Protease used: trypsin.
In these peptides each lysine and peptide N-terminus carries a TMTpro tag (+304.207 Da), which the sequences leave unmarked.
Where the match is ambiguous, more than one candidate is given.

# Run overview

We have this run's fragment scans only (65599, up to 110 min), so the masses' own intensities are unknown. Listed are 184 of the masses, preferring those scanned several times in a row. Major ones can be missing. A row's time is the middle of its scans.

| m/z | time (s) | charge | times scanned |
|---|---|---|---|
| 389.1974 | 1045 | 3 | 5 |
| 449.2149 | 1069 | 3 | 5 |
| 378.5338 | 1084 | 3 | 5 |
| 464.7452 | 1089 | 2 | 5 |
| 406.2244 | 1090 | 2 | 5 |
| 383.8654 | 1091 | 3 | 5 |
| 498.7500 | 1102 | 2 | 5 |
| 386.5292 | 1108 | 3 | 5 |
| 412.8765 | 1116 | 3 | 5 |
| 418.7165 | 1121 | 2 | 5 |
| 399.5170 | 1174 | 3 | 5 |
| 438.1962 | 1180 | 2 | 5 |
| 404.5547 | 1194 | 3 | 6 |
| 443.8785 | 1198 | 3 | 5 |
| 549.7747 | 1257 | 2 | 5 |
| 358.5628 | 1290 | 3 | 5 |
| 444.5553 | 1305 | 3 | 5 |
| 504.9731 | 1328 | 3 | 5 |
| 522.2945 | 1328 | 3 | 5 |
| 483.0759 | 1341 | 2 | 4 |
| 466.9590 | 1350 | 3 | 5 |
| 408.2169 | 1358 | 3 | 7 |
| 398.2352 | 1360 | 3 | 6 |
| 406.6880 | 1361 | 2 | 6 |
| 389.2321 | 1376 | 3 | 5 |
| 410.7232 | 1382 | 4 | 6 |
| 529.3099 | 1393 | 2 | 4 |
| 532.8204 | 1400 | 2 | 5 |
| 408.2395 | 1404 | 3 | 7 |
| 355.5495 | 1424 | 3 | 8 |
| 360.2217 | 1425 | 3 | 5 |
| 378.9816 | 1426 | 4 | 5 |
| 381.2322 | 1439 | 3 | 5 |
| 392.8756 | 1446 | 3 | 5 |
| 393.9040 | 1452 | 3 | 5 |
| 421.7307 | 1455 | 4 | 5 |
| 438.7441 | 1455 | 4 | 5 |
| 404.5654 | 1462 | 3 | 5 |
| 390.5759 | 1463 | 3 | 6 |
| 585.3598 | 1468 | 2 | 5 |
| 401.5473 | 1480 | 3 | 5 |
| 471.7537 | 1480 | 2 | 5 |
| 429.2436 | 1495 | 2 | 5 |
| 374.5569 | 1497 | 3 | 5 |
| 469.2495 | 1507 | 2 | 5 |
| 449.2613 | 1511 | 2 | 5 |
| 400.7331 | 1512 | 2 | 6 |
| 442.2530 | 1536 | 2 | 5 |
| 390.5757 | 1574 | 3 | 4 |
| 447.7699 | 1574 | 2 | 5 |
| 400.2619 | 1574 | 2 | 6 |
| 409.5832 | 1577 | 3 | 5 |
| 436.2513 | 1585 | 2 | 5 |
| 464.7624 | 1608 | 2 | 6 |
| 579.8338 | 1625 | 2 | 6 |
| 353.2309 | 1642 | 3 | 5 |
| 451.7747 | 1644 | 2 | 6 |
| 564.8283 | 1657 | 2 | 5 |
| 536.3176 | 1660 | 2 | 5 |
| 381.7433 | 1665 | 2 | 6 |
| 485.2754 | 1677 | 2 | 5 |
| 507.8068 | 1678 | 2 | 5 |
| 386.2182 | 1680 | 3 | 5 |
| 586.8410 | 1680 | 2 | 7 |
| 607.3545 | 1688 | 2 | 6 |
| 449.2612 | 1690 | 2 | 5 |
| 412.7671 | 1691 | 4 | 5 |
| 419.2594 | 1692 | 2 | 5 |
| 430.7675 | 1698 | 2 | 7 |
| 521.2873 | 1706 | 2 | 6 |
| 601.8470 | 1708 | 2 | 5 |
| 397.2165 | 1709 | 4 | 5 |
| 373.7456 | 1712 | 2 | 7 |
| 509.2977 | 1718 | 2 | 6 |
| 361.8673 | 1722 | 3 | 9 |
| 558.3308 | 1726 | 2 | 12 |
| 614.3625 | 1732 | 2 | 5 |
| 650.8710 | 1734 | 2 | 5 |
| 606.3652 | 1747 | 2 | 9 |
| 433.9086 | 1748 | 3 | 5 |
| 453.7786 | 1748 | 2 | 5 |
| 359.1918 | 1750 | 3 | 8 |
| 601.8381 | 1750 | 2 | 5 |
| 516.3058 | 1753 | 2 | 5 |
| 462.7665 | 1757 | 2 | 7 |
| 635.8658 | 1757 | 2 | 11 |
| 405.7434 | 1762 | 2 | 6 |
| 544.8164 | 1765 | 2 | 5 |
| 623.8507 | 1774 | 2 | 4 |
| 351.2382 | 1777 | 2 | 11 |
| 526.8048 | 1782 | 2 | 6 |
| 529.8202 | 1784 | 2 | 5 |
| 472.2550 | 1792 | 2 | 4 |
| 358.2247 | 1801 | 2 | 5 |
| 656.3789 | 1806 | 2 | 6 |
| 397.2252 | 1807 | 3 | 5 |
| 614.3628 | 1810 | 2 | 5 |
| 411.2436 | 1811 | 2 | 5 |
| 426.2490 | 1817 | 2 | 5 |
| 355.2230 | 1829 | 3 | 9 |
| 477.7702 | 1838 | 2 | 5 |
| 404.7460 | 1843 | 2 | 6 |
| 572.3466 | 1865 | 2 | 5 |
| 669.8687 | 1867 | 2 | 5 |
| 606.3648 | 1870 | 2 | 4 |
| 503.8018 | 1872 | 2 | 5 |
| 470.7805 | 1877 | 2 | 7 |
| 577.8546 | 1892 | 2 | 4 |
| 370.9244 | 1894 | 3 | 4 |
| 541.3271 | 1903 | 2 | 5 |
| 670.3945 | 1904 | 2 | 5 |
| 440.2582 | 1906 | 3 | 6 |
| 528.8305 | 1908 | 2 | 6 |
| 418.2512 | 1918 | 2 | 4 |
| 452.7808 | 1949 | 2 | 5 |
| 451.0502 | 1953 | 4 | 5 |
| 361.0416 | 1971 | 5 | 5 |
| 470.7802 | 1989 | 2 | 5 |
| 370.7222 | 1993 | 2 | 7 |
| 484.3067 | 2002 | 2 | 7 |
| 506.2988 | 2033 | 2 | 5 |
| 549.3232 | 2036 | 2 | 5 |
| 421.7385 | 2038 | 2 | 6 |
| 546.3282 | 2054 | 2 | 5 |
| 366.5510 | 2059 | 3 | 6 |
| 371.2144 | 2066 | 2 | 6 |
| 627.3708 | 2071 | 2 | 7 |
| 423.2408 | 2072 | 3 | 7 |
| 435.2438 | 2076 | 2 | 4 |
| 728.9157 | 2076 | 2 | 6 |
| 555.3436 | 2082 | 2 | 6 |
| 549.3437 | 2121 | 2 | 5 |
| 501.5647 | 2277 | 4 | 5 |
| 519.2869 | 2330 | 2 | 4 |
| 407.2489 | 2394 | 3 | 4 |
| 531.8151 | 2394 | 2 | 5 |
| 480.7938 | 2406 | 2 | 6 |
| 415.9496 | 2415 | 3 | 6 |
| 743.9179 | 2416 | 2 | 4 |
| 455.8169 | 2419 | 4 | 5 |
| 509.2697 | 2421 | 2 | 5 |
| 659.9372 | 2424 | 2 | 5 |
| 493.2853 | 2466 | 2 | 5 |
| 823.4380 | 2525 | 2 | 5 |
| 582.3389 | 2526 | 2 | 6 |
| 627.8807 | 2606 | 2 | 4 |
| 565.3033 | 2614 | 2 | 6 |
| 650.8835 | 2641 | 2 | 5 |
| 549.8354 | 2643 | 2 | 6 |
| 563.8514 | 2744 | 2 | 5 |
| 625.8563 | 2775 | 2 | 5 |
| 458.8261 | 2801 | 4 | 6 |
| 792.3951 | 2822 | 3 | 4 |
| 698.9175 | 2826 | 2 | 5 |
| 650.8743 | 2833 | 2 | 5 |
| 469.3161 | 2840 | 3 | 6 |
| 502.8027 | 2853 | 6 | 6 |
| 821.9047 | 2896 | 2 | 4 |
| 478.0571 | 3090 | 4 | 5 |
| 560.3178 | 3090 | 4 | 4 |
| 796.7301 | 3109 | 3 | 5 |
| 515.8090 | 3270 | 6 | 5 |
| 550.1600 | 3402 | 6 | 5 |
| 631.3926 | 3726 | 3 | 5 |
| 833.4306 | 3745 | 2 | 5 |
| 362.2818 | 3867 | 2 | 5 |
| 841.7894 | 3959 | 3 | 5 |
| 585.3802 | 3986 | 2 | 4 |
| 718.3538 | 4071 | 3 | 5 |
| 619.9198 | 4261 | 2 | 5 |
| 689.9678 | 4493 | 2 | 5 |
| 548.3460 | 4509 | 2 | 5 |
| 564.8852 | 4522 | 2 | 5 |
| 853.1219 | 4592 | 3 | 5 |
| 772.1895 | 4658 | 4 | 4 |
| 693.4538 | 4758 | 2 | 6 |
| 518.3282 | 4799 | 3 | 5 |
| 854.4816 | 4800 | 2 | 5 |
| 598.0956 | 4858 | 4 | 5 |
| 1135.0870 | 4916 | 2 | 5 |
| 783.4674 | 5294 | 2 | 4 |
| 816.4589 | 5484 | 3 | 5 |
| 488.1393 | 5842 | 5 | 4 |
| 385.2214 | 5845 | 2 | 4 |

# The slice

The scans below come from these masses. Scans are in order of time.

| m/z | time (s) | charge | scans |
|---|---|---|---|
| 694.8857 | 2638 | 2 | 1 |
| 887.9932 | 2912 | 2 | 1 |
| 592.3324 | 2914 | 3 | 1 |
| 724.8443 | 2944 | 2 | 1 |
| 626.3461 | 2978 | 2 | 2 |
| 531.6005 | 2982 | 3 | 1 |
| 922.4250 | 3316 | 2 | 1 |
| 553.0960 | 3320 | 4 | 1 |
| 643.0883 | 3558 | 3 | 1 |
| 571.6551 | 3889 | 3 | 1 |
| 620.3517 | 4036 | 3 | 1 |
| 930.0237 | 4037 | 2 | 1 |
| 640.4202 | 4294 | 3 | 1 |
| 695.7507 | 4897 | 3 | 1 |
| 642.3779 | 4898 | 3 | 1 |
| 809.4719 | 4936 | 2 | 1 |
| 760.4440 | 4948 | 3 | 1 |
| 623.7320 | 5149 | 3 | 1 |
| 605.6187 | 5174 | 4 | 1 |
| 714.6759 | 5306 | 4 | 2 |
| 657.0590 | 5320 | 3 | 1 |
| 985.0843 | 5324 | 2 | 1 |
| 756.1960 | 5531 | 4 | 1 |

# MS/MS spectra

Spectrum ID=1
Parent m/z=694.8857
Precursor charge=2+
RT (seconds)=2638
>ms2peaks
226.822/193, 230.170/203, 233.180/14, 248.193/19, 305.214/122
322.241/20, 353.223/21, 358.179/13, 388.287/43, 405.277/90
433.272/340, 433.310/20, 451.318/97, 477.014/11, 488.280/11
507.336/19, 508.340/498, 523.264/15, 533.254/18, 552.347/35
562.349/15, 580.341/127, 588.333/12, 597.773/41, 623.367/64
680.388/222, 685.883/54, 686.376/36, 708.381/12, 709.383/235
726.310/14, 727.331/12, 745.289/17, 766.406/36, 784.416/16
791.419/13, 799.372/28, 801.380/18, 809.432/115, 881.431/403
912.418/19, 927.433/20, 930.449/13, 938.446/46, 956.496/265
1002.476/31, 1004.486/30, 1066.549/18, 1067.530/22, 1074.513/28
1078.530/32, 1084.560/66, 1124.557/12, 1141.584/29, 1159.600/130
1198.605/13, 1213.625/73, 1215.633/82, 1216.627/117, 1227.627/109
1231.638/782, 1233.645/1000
Leading candidate: QFEGDGK - 0.99
Peaks accounted for:
305.214  tag ion
405.277  a1
433.272  b1
433.310  y1-H2O
451.318  y1
508.340  y2
552.347  a2
580.341  b2
623.367  y3
680.388  y4
685.883  precursor-H2O^2
686.376  precursor-NH3^2
709.383  b3
766.406  b4
791.419  y5-H2O
809.432  y5
881.431  b5
938.446  b6
956.496  y6

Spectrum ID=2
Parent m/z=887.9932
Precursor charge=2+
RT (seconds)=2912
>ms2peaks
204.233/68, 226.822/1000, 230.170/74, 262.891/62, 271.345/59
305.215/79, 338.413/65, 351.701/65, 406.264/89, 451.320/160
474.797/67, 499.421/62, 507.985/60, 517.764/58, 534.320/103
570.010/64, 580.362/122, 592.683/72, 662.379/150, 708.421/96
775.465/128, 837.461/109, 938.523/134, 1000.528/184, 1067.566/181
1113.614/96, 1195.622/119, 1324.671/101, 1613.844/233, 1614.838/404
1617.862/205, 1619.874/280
Leading candidate: TQQLYEQEK - 0.99
Peaks accounted for:
305.215  tag ion
406.264  b1
451.320  y1
534.320  b2
580.362  y2
662.379  b3
708.421  y3
775.465  b4
837.461  y4
938.523  b5
1000.528  y5
1067.566  b6
1113.614  y6
1195.622  b7
1324.671  b8

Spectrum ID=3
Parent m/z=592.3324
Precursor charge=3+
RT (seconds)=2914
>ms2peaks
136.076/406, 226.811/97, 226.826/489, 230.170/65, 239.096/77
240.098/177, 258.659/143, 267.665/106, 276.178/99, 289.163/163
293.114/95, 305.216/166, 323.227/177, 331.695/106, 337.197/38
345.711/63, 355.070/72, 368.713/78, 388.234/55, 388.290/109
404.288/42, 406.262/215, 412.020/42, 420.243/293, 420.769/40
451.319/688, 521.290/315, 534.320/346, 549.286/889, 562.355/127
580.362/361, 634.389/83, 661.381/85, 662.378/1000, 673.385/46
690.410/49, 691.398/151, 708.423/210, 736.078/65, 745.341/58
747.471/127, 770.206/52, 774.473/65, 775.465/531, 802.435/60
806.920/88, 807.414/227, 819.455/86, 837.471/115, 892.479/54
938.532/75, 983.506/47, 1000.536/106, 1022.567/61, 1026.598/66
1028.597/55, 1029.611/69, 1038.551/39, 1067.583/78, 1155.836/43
The same neutral mass as scan 2, in a different charge state and at about the same time. Shared peaks include that scan's b4, b5, b6, y1, y2, y3, y4 and y5.
Leading candidate: TQQLYEQEK - 0.99
Peaks accounted for:
136.076  imm. Y
293.114  int(YE)
305.216  tag ion
345.711  y3-H2O^2
406.262  b1
451.319  y1
534.320  b2
562.355  y2-H2O
580.362  y2
634.389  a3
662.378  b3
690.410  y3-H2O
691.398  y3-NH3
708.423  y3
747.471  a4
775.465  b4
819.455  y4-H2O
837.471  y4
938.532  b5
983.506  y5-NH3
1000.536  y5
1067.583  b6

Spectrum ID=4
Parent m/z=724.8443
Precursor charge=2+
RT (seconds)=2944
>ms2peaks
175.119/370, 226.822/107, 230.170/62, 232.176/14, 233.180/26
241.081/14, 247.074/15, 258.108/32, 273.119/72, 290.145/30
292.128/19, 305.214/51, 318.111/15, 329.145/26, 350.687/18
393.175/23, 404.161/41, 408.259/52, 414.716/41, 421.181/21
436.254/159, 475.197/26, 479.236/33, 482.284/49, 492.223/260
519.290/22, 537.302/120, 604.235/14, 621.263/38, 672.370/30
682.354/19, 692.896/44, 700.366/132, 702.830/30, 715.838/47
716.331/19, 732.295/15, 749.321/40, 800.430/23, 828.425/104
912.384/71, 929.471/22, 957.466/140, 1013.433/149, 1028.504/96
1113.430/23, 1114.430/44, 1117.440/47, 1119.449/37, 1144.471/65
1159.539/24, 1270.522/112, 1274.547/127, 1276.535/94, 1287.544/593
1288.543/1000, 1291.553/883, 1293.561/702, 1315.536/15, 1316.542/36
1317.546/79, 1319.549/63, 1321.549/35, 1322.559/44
Leading candidate: MTYQEAMDR - 0.99
Peaks accounted for:
175.119  y1
273.119  y2-NH3
290.145  y2
305.214  tag ion
318.111  int(AMD)
329.145  int(QEA)
393.175  int(TYQ)
404.161  y3-NH3
408.259  a1
421.181  y3
436.254  b1
475.197  y4-NH3
492.223  y4
519.290  b2-H2O
537.302  b2
604.235  y5-NH3
621.263  y5
672.370  a3
682.354  b3-H2O
700.366  b3
715.838  precursor-H2O^2
716.331  precursor-NH3^2
732.295  y6-NH3
749.321  y6
800.430  a4
828.425  b4
912.384  y7
929.471  a5
957.466  b5
1013.433  y8
1028.504  b6
1159.539  b7

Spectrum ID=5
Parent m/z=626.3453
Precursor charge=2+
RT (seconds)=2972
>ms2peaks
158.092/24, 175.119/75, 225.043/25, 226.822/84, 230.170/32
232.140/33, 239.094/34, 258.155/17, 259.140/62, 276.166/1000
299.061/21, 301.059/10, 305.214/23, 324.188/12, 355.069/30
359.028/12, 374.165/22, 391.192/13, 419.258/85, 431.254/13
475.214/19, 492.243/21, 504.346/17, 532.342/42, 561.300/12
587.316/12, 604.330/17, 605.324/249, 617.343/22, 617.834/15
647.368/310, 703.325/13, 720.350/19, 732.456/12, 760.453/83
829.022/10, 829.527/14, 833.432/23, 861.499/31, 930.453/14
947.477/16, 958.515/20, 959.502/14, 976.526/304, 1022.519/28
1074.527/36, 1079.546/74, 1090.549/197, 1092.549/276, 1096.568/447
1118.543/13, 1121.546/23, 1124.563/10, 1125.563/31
Leading candidate: NLDITDTR - 0.99
Peaks accounted for:
158.092  y1-NH3
175.119  y1
258.155  y2-H2O
259.140  y2-NH3
276.166  y2
305.214  tag ion
374.165  y3-NH3
391.192  y3
419.258  b1
475.214  y4-NH3
492.243  y4
504.346  a2
532.342  b2
587.316  y5-H2O
605.324  y5
617.343  precursor-H2O^2
617.834  precursor-NH3^2
647.368  b3
703.325  y6-NH3
720.350  y6
732.456  a4
760.453  b4
833.432  y7
861.499  b5
958.515  b6-H2O
959.502  b6-NH3
976.526  b6

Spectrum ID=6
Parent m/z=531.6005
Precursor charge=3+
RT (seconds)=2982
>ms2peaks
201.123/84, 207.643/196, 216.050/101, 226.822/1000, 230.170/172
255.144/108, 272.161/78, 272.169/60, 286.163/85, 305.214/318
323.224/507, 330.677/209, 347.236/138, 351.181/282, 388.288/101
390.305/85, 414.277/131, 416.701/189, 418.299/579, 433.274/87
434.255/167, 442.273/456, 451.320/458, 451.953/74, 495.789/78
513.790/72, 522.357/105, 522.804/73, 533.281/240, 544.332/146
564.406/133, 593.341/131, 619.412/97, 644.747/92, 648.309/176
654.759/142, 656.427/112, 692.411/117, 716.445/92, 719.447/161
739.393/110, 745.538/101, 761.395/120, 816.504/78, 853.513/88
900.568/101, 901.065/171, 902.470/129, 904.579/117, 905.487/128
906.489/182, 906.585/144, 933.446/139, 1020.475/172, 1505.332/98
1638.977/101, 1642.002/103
Leading candidate: HMSGDIDNFPR - 0.98
Peaks accounted for:
255.144  y2-NH3
272.169  y2
305.214  tag ion
330.677  b3^2
414.277  a1
416.701  b5^2
442.273  b1
533.281  y4
648.309  y5
761.395  y6
933.446  y8
1020.475  y9

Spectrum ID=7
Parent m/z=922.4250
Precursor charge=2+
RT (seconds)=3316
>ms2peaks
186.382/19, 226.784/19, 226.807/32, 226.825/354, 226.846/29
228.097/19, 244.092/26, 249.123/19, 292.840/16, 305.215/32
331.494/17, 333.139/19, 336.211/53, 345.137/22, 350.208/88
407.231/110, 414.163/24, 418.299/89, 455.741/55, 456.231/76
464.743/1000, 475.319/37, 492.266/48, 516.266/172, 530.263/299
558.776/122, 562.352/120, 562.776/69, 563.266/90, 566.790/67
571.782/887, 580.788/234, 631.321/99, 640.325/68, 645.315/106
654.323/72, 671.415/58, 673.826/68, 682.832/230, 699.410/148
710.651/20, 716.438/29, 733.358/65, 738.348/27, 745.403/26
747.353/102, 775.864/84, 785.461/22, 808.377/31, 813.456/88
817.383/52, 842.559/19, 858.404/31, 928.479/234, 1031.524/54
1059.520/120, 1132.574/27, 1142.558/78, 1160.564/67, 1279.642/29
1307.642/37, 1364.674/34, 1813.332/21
Leading candidate: LGSHNDMTFGEGTSS - 0.99
Peaks accounted for:
244.092  int(GEG)
249.123  int(TF)
305.215  tag ion
333.139  y4-H2O
345.137  int(GEGT)
418.299  b1
475.319  b2
530.263  b7^2
562.352  b3
571.782  b8-H2O^2
580.788  b8^2
645.315  b9-H2O^2
654.323  b9^2
671.415  a4
673.826  b10-H2O^2
682.832  b10^2
699.410  b4
738.348  b11-H2O^2
747.353  b11^2
775.864  b12^2
785.461  a5
813.456  b5
817.383  b13-H2O^2
928.479  b6
1031.524  a7
1059.520  b7
1132.574  a8
1142.558  b8-H2O
1160.564  b8
1279.642  a9
1307.642  b9

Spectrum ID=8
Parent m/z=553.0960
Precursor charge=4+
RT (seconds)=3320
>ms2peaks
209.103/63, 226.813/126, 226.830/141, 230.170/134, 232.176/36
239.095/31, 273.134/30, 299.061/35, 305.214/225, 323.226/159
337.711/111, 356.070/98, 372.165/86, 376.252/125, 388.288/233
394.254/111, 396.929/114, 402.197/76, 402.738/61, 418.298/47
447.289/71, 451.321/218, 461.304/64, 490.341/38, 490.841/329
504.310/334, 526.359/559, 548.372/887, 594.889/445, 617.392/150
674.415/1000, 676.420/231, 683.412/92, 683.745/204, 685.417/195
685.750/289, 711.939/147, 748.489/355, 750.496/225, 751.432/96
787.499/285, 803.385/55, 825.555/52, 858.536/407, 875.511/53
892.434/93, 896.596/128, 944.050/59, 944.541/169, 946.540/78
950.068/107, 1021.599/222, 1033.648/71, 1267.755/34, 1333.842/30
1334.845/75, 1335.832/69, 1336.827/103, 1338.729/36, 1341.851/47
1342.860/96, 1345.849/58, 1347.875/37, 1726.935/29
Leading candidate: AAGLGIAYHAKPK - 0.99
Peaks accounted for:
209.103  int(HA)
305.214  tag ion
372.165  int(AYH)
376.252  b1
396.929  y5^3
447.289  b2
451.321  y1
490.841  y3^2
504.310  b3
526.359  y4^2
548.372  y2
594.889  y5^2
617.392  b4
674.415  b5
676.420  y6^2
711.939  y7^2
787.499  b6
858.536  b7
1021.599  b8

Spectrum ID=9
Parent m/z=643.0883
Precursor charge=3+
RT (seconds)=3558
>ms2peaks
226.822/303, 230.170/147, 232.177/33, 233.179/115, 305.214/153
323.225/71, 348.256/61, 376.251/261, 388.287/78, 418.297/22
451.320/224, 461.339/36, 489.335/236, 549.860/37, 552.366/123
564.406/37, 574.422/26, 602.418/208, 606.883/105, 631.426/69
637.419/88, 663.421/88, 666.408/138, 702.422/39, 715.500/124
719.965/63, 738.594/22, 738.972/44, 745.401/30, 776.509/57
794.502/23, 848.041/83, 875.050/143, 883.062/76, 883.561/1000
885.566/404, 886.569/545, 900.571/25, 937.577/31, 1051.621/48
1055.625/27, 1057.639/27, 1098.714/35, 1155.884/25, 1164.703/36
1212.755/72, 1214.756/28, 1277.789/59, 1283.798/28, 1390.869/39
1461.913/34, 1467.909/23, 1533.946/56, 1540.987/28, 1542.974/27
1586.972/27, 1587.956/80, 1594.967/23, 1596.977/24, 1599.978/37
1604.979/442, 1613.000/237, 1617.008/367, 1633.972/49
Leading candidate: AILINKNTK - 0.99
Peaks accounted for:
305.214  tag ion
348.256  a1
376.251  b1
451.320  y1
461.339  a2
489.335  b2
549.860  y4^2
552.366  y2
574.422  a3
602.418  b3
606.883  y5^2
631.426  b6^2
637.419  precursor-NH3^3
663.421  y6^2
666.408  y3
715.500  b4
719.965  y7^2
738.972  b8^2
776.509  y8^2
1098.714  y4
1212.755  y5

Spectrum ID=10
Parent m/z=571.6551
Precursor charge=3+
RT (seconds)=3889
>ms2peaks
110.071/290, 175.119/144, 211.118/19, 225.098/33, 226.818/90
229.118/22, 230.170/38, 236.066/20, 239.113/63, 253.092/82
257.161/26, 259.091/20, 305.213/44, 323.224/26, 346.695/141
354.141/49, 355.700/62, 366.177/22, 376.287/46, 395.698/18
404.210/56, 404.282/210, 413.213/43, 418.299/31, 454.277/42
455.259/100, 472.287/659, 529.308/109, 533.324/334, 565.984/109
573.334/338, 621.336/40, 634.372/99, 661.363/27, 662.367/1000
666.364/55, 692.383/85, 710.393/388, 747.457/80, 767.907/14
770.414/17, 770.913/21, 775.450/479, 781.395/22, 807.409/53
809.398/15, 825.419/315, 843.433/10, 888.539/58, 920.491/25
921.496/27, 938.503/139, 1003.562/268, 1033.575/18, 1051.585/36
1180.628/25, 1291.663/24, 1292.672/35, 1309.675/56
Leading candidate: VEEIIDHTPTVR - 0.99
Peaks accounted for:
110.071  imm. H
175.119  y1
211.118  int(HT-CO)
225.098  int(DH-CO)
229.118  int(ID)
239.113  int(HT)
253.092  int(DH)
257.161  y2-NH3
259.091  int(EE)
305.213  tag ion
346.695  y6-H2O^2
354.141  int(DHT)
355.700  y6^2
366.177  int(IDH)
376.287  a1
404.210  y7-H2O^2
404.282  b1
413.213  y7^2
454.277  y4-H2O
455.259  y4-NH3
472.287  y4
533.324  b2
565.984  precursor-NH3^3
573.334  y5
621.336  b8^2
634.372  a3
662.367  b3
692.383  y6-H2O
710.393  y6
747.457  a4
775.450  b4
807.409  y7-H2O
825.419  y7
888.539  b5
920.491  y8-H2O
921.496  y8-H2O M+1
938.503  y8
1003.562  b6
1033.575  y9-H2O
1051.585  y9
1180.628  y10
1291.663  y11-H2O
1292.672  y11-H2O M+1
1309.675  y11

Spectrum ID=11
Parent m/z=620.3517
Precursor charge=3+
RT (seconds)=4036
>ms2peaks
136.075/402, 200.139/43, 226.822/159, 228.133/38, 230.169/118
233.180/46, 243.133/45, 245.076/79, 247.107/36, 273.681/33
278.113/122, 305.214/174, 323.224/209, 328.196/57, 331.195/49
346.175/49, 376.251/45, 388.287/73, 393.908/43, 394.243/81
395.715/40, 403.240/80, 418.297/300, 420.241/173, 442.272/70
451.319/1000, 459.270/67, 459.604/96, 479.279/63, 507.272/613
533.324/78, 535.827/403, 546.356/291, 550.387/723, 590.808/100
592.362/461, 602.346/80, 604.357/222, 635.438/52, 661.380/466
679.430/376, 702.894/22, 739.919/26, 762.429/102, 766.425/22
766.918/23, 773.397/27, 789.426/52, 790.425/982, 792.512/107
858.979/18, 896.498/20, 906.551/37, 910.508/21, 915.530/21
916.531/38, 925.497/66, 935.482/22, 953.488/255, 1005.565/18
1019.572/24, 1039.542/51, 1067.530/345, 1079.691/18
Leading candidate: LQDEYNLEVK - 0.99
Peaks accounted for:
136.075  imm. Y
200.139  int(NL-CO)
228.133  int(NL)
243.133  int(LE)
245.076  int(DE)
278.113  int(YN)
305.214  tag ion
418.297  b1
451.319  y1
546.356  b2
550.387  y2
661.380  b3
679.430  y3
762.429  a4
773.397  b4-NH3
790.425  b4
792.512  y4
906.551  y5
925.497  a5
935.482  b5-H2O
953.488  b5
1039.542  a6
1067.530  b6

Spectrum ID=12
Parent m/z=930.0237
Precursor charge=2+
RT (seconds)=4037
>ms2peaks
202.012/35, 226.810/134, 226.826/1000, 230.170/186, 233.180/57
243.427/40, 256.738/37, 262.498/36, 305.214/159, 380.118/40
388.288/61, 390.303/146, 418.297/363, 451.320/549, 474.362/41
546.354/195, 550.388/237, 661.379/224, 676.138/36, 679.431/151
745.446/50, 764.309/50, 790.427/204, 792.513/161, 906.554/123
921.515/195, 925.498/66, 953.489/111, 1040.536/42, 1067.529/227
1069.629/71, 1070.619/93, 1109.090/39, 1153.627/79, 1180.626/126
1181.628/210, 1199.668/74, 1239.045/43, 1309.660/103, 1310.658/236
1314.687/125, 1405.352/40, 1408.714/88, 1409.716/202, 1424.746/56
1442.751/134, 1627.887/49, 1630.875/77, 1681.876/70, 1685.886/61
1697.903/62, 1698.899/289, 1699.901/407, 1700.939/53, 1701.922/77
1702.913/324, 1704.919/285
The same neutral mass as scan 11, in a different charge state and at about the same time. Recurring here: that scan's b4, b5, b6, y1, y2, y3, y4 and y5.
Leading candidate: LQDEYNLEVK - 0.99
Peaks accounted for:
305.214  tag ion
390.303  a1
418.297  b1
451.320  y1
546.354  b2
550.388  y2
661.379  b3
679.431  y3
790.427  b4
792.513  y4
906.554  y5
921.515  precursor-NH3^2
925.498  a5
953.489  b5
1067.529  b6
1069.629  y6
1180.626  b7
1181.628  y7-NH3
1309.660  b8
1408.714  b9

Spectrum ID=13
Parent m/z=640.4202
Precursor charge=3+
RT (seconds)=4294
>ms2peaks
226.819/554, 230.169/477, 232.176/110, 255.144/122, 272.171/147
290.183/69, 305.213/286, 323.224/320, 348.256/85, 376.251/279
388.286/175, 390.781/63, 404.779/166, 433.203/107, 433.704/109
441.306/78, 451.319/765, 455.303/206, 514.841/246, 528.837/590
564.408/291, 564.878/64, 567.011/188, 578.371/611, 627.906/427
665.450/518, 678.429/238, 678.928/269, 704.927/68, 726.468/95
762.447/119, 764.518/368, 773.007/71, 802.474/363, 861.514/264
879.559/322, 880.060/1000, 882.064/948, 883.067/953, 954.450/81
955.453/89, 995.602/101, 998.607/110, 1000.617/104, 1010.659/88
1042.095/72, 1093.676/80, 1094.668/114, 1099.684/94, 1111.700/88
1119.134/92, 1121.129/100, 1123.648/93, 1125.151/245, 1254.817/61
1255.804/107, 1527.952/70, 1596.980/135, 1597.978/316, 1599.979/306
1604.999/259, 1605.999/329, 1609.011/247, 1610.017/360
Leading candidate: AKTFVVTLK - 0.99
Peaks accounted for:
305.213  tag ion
348.256  a1
376.251  b1
404.779  b2^2
451.319  y1
455.303  b3^2
528.837  b4^2
564.408  y2
578.371  b5^2
627.906  b6^2
665.450  y3
678.429  b7^2
678.928  b7^2 M+1
764.518  y4
1010.659  y6
1094.668  y7-NH3
1111.700  y7

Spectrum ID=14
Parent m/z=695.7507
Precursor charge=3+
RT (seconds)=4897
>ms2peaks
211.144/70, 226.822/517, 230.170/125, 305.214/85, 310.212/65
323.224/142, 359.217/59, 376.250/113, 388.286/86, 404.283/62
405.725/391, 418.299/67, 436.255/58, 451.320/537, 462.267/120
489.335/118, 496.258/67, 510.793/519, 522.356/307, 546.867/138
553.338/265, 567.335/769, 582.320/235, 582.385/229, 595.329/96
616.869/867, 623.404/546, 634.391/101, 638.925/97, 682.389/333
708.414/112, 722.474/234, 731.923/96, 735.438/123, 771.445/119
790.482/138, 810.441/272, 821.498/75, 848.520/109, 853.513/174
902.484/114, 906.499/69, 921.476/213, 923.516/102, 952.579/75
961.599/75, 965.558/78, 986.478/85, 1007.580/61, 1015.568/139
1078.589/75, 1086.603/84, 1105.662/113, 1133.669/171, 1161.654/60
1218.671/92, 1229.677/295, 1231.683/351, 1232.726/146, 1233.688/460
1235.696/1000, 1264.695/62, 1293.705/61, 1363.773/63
Leading candidate: RFSDIPIVMVTAK - 0.99
Peaks accounted for:
211.144  int(IP)
305.214  tag ion
310.212  int(PIV)
405.725  b4^2
451.320  y1
462.267  b5^2
510.793  b6^2
522.356  y2
567.335  b7^2
616.869  b8^2
623.404  y3
682.389  b9^2
722.474  y4
731.923  b10^2
810.441  b4
853.513  y5
906.499  b5-NH3
952.579  y6
1105.662  a7
1133.669  b7
1232.726  b8
1363.773  b9

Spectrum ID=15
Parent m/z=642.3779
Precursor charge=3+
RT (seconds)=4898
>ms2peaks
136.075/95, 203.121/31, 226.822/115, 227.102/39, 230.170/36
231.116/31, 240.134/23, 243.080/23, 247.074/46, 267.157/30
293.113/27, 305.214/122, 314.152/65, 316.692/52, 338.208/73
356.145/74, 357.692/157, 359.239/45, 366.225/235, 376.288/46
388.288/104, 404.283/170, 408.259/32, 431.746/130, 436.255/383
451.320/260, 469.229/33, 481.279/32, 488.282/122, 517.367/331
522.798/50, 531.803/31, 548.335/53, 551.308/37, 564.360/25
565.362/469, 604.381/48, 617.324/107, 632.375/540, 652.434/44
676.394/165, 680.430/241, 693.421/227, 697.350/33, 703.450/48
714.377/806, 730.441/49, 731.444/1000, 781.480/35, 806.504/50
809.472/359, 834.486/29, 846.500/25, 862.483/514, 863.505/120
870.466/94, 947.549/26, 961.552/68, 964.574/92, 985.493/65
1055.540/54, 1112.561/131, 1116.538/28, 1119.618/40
Leading candidate: MPVVMVTGLQNK - 0.99
Peaks accounted for:
203.121  int(VM-CO)
231.116  int(VM)
305.214  tag ion
408.259  a1
436.255  b1
451.320  y1
548.335  y2-NH3
565.362  y2
604.381  a3
632.375  b3
676.394  y3-NH3
693.421  y3
703.450  a4
731.444  b4
806.504  y4
834.486  a5
846.500  y5-NH3
862.483  b5
947.549  y6-NH3
961.552  b6
964.574  y6
1119.618  b8
Looks chimeric with: VLYEMDGVPEELAR/3 at m/z 642.34, with y3 359.239, y4 488.282, b2 517.367, y5 617.324, b3 680.430, y6 714.377, b4 809.472, y8 870.466, y9 985.493, b6 1055.540, b7 1112.561, y10 1116.538

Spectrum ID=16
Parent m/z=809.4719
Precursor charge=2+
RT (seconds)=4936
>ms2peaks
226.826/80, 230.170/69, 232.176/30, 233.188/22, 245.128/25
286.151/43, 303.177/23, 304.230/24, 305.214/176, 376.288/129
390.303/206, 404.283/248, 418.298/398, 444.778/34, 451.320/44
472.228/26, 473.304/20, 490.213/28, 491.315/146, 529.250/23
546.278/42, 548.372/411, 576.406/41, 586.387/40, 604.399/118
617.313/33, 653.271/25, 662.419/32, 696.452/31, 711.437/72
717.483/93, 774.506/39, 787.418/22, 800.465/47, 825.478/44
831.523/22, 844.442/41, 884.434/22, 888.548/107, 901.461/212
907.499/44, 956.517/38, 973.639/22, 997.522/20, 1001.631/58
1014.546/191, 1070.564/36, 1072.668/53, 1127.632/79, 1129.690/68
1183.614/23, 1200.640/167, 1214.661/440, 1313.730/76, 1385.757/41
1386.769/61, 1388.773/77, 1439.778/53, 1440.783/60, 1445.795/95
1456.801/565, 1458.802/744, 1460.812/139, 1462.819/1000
Leading candidate: VSILGGGLAGWQR - 0.99
Peaks accounted for:
286.151  y2-NH3
303.177  y2
305.214  tag ion
376.288  a1
404.283  b1
472.228  y3-NH3
473.304  b2-H2O
491.315  b2
529.250  y4-NH3
546.278  y4
576.406  a3
586.387  b3-H2O
604.399  b3
617.313  y5
717.483  b4
774.506  b5
787.418  y7
800.465  precursor-H2O^2
831.523  b6
844.442  y8
884.434  y9-NH3
888.548  b7
901.461  y9
973.639  a8
997.522  y10-NH3
1001.631  b8
1014.546  y10
1072.668  b9
1127.632  y11
1129.690  b10
1214.661  y12

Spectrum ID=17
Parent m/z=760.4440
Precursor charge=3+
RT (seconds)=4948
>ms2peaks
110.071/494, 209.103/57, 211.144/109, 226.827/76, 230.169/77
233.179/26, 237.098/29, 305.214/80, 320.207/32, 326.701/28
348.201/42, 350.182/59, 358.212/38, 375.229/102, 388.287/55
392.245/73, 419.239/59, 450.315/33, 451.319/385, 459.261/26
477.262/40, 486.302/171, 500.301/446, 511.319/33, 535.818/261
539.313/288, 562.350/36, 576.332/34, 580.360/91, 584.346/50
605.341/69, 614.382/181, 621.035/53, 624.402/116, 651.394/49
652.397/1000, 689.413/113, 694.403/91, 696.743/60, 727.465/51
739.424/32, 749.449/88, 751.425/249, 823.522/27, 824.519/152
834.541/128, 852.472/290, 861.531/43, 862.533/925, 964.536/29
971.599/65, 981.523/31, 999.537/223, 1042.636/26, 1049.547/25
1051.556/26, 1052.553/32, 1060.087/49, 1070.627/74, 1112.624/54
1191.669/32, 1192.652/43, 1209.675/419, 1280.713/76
Leading candidate: SFIPLHAPIFTGNEK - 0.90
Peaks accounted for:
110.071  imm. H
209.103  int(HA)
211.144  int(IP)
305.214  tag ion
348.201  int(PLH)
358.212  int(FIP)
392.245  b1
419.239  int(PLHA)
451.319  y1
459.261  int(PIFT)
500.301  b6^2
511.319  a2
535.818  b7^2
539.313  b2
562.350  y2-H2O
580.360  y2
584.346  b8^2
605.341  y8^2
624.402  a3
652.397  b3
694.403  y3
749.449  b4
751.425  y4
834.541  a5
852.472  y5
862.533  b5
981.523  y6-H2O
999.537  y6
1042.636  a7
1070.627  b7
1112.624  y7
1191.669  y8-H2O
1192.652  y8-NH3
1209.675  y8
1280.713  y9

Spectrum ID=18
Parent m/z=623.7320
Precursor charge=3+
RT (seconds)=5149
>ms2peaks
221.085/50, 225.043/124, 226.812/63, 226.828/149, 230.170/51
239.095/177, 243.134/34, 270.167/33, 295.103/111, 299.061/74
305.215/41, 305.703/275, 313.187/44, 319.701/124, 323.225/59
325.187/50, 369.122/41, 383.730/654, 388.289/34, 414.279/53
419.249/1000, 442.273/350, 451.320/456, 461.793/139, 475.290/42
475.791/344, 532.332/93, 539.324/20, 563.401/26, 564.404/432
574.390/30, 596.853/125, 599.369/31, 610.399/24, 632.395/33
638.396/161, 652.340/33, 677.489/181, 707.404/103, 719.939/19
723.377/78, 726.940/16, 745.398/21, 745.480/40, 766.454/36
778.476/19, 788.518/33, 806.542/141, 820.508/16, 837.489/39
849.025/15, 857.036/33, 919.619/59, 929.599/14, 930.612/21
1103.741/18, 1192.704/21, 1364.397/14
Leading candidate: HPVQALLEIIK - 0.99
Peaks accounted for:
243.134  int(LE)
270.167  b2^2
305.215  tag ion
313.187  int(QAL)
319.701  b3^2
325.187  int(PVQ)
383.730  b4^2
414.279  a1
419.249  b5^2
442.273  b1
451.320  y1
475.791  b6^2
532.332  b7^2
539.324  b2
564.404  y2
596.853  b8^2
610.399  a3
638.396  b3
677.489  y3
766.454  b4
788.518  y4-H2O
837.489  b5
919.619  y5
1103.741  y7
1192.704  b8

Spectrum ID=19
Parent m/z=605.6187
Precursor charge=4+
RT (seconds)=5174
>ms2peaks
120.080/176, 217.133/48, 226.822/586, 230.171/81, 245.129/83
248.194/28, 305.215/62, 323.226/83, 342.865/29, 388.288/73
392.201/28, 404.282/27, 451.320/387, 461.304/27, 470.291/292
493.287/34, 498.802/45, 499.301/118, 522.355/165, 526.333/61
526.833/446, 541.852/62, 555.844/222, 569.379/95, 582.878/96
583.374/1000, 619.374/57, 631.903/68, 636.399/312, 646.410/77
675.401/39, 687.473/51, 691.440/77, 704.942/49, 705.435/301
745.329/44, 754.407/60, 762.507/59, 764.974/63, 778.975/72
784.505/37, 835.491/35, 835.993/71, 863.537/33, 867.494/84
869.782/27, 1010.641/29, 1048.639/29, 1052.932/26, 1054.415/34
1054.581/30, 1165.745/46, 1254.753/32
Leading candidate: SKDILPFFNINAK - 0.99
Peaks accounted for:
120.080  imm. F
217.133  int(PF-CO)
245.129  int(PF)
305.215  tag ion
451.320  y1
470.291  b3^2
522.355  y2
526.833  b4^2
583.374  b5^2
619.374  y3-NH3
631.903  b6^2
636.399  y3
705.435  b7^2
778.975  b8^2
835.993  b9^2
1165.745  b5

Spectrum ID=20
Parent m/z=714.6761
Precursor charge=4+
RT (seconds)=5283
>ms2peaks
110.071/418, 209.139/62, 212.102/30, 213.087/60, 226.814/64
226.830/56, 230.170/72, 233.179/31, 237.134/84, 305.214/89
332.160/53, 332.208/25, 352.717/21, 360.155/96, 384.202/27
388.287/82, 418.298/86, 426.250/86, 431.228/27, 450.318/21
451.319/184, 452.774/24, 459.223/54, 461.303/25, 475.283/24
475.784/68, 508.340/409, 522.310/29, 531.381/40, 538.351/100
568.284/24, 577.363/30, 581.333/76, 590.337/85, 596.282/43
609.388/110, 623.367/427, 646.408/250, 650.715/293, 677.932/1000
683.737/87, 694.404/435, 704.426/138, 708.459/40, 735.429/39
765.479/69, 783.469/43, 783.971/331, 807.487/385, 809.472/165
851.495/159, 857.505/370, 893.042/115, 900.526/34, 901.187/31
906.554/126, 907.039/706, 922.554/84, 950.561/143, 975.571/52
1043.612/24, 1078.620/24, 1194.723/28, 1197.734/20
Leading candidate: LLDYIKPDFVHVLAN(+0.98)GK - 0.99
Peaks accounted for:
110.071  imm. H
209.139  int(VH-CO)
213.087  int(PD)
237.134  int(VH)
305.214  tag ion
360.155  int(PDF)
384.202  int(FVH)
418.298  b1
451.319  y1
459.223  int(PDFV)
508.340  y2
522.310  y7^2
531.381  b2
596.282  int(PDFVH)
623.367  y3
646.408  b3
650.715  b11^3
677.932  b6^2
683.737  b12^3
694.404  y4
783.971  b8^2
807.487  y5
809.472  b4
857.505  b9^2
906.554  y6
907.039  b10^2
922.554  b5
975.571  b11^2
1043.612  y7

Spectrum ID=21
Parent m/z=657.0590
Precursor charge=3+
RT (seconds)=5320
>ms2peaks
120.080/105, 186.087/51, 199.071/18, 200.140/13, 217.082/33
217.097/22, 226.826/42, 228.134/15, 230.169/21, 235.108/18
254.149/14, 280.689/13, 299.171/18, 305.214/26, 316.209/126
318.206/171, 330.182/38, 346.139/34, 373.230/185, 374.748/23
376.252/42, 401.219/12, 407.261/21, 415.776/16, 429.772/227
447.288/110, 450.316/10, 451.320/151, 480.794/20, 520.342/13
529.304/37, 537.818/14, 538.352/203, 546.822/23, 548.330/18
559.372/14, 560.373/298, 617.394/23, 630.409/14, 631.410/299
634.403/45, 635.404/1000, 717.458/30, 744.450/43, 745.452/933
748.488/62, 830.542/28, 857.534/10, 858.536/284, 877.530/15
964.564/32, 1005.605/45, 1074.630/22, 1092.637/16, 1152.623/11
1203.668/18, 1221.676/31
Leading candidate: AALANLFSELPSK - 0.60; else AALANIFSELPSK - 0.35
I/L variants: identical fragment masses.
Peaks accounted for (top candidate):
120.080  imm. F
186.087  int(AN)
199.071  int(SE-H2O)
200.140  int(NL-CO)
217.082  int(SE)
217.097  int(FS-H2O)
228.134  int(NL)
235.108  int(FS)
299.171  int(LAN)
305.214  tag ion
318.206  y3^2
374.748  y4^2
376.252  b1
447.288  b2
451.320  y1
520.342  y2-H2O
538.352  y2
560.373  b3
617.394  y3-H2O
631.410  b4
635.404  y3
717.458  a5
745.452  b5
748.488  y4
830.542  a6
858.536  b6
877.530  y5
964.564  y6
1005.605  b7
1074.630  b8-H2O
1092.637  b8
1203.668  b9-H2O
1221.676  b9

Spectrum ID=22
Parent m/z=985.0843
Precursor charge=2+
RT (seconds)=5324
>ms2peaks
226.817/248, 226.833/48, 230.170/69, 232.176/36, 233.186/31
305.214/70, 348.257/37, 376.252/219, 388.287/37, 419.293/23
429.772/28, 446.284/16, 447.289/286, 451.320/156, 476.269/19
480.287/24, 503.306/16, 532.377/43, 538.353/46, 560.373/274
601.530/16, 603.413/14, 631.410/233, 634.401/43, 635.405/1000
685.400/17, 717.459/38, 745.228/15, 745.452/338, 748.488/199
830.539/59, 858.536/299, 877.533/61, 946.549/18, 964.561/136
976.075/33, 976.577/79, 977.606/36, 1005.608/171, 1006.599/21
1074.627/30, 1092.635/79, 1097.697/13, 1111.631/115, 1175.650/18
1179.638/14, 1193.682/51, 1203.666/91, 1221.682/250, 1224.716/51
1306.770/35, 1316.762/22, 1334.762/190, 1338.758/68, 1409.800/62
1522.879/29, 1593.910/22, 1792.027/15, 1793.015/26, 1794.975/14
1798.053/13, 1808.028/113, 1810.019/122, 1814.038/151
Leading candidate: AALANLFSELPSK - 0.60; else AALANIFSELPSK - 0.35
I/L variants: identical fragment masses.
Peaks accounted for (top candidate):
305.214  tag ion
348.257  a1
376.252  b1
419.293  a2
447.289  b2
451.320  y1
532.377  a3
538.353  y2
560.373  b3
603.413  a4
631.410  b4
635.405  y3
717.459  a5
745.452  b5
748.488  y4
830.539  a6
858.536  b6
877.533  y5
946.549  y6-H2O
964.561  y6
976.075  precursor-H2O^2
976.577  precursor-NH3^2
977.606  a7
1005.608  b7
1074.627  b8-H2O
1092.635  b8
1111.631  y7
1193.682  a9
1203.666  b9-H2O
1221.682  b9
1224.716  y8
1306.770  a10
1316.762  b10-H2O
1334.762  b10
1338.758  y9
1409.800  y10
1522.879  y11
1593.910  y12

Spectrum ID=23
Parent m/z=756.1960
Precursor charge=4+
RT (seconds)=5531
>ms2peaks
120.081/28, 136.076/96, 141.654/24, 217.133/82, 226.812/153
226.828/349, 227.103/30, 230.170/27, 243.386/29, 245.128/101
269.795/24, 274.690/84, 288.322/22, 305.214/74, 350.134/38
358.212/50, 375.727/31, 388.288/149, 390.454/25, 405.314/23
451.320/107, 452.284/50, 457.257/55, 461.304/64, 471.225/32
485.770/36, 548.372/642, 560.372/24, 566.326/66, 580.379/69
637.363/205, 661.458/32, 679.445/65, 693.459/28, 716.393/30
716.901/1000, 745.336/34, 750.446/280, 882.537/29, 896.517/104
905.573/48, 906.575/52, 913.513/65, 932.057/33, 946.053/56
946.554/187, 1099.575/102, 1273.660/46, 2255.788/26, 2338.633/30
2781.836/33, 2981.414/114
Leading candidate: FNALYGEIFKVPEPFIPK - 0.99
Peaks accounted for:
120.081  imm. F
136.076  imm. Y
274.690  y2^2
305.214  tag ion
350.134  int(YGE)
358.212  int(PFI)
451.320  y1
452.284  b1
471.225  int(PEPF)
548.372  y2
566.326  b2
637.363  b3
661.458  y3
679.445  int(FKV)
693.459  int(IFK)
750.446  b4
896.517  b10^2
905.573  y5
906.575  y5 M+1
913.513  b5
946.053  b11^2
1099.575  b7

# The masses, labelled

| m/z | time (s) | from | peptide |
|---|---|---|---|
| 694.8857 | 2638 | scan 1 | QFEGDGK |
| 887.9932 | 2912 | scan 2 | TQQLYEQEK |
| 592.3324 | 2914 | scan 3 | TQQLYEQEK |
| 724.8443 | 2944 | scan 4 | MTYQEAMDR |
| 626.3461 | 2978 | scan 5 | NLDITDTR |
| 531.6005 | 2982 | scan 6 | HMSGDIDNFPR |
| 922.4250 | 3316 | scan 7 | LGSHNDMTFGEGTSS |
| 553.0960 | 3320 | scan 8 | AAGLGIAYHAKPK |
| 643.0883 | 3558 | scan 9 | AILINKNTK |
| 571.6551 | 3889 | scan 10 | VEEIIDHTPTVR |
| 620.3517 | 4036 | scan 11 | LQDEYNLEVK |
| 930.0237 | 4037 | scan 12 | LQDEYNLEVK |
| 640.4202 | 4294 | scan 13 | AKTFVVTLK |
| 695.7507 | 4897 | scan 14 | RFSDIPIVMVTAK |
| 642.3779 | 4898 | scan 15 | MPVVMVTGLQNK |
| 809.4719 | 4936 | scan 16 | VSILGGGLAGWQR |
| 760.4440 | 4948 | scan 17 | SFIPLHAPIFTGNEK |
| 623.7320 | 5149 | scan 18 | HPVQALLEIIK |
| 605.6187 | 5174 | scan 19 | SKDILPFFNINAK |
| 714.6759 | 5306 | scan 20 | LLDYIKPDFVHVLAN(+0.98)GK |
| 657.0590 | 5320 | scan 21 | AALANLFSELPSK (I or L uncertain) |
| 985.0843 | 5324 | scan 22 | AALANLFSELPSK (I or L uncertain) |
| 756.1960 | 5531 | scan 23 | FNALYGEIFKVPEPFIPK |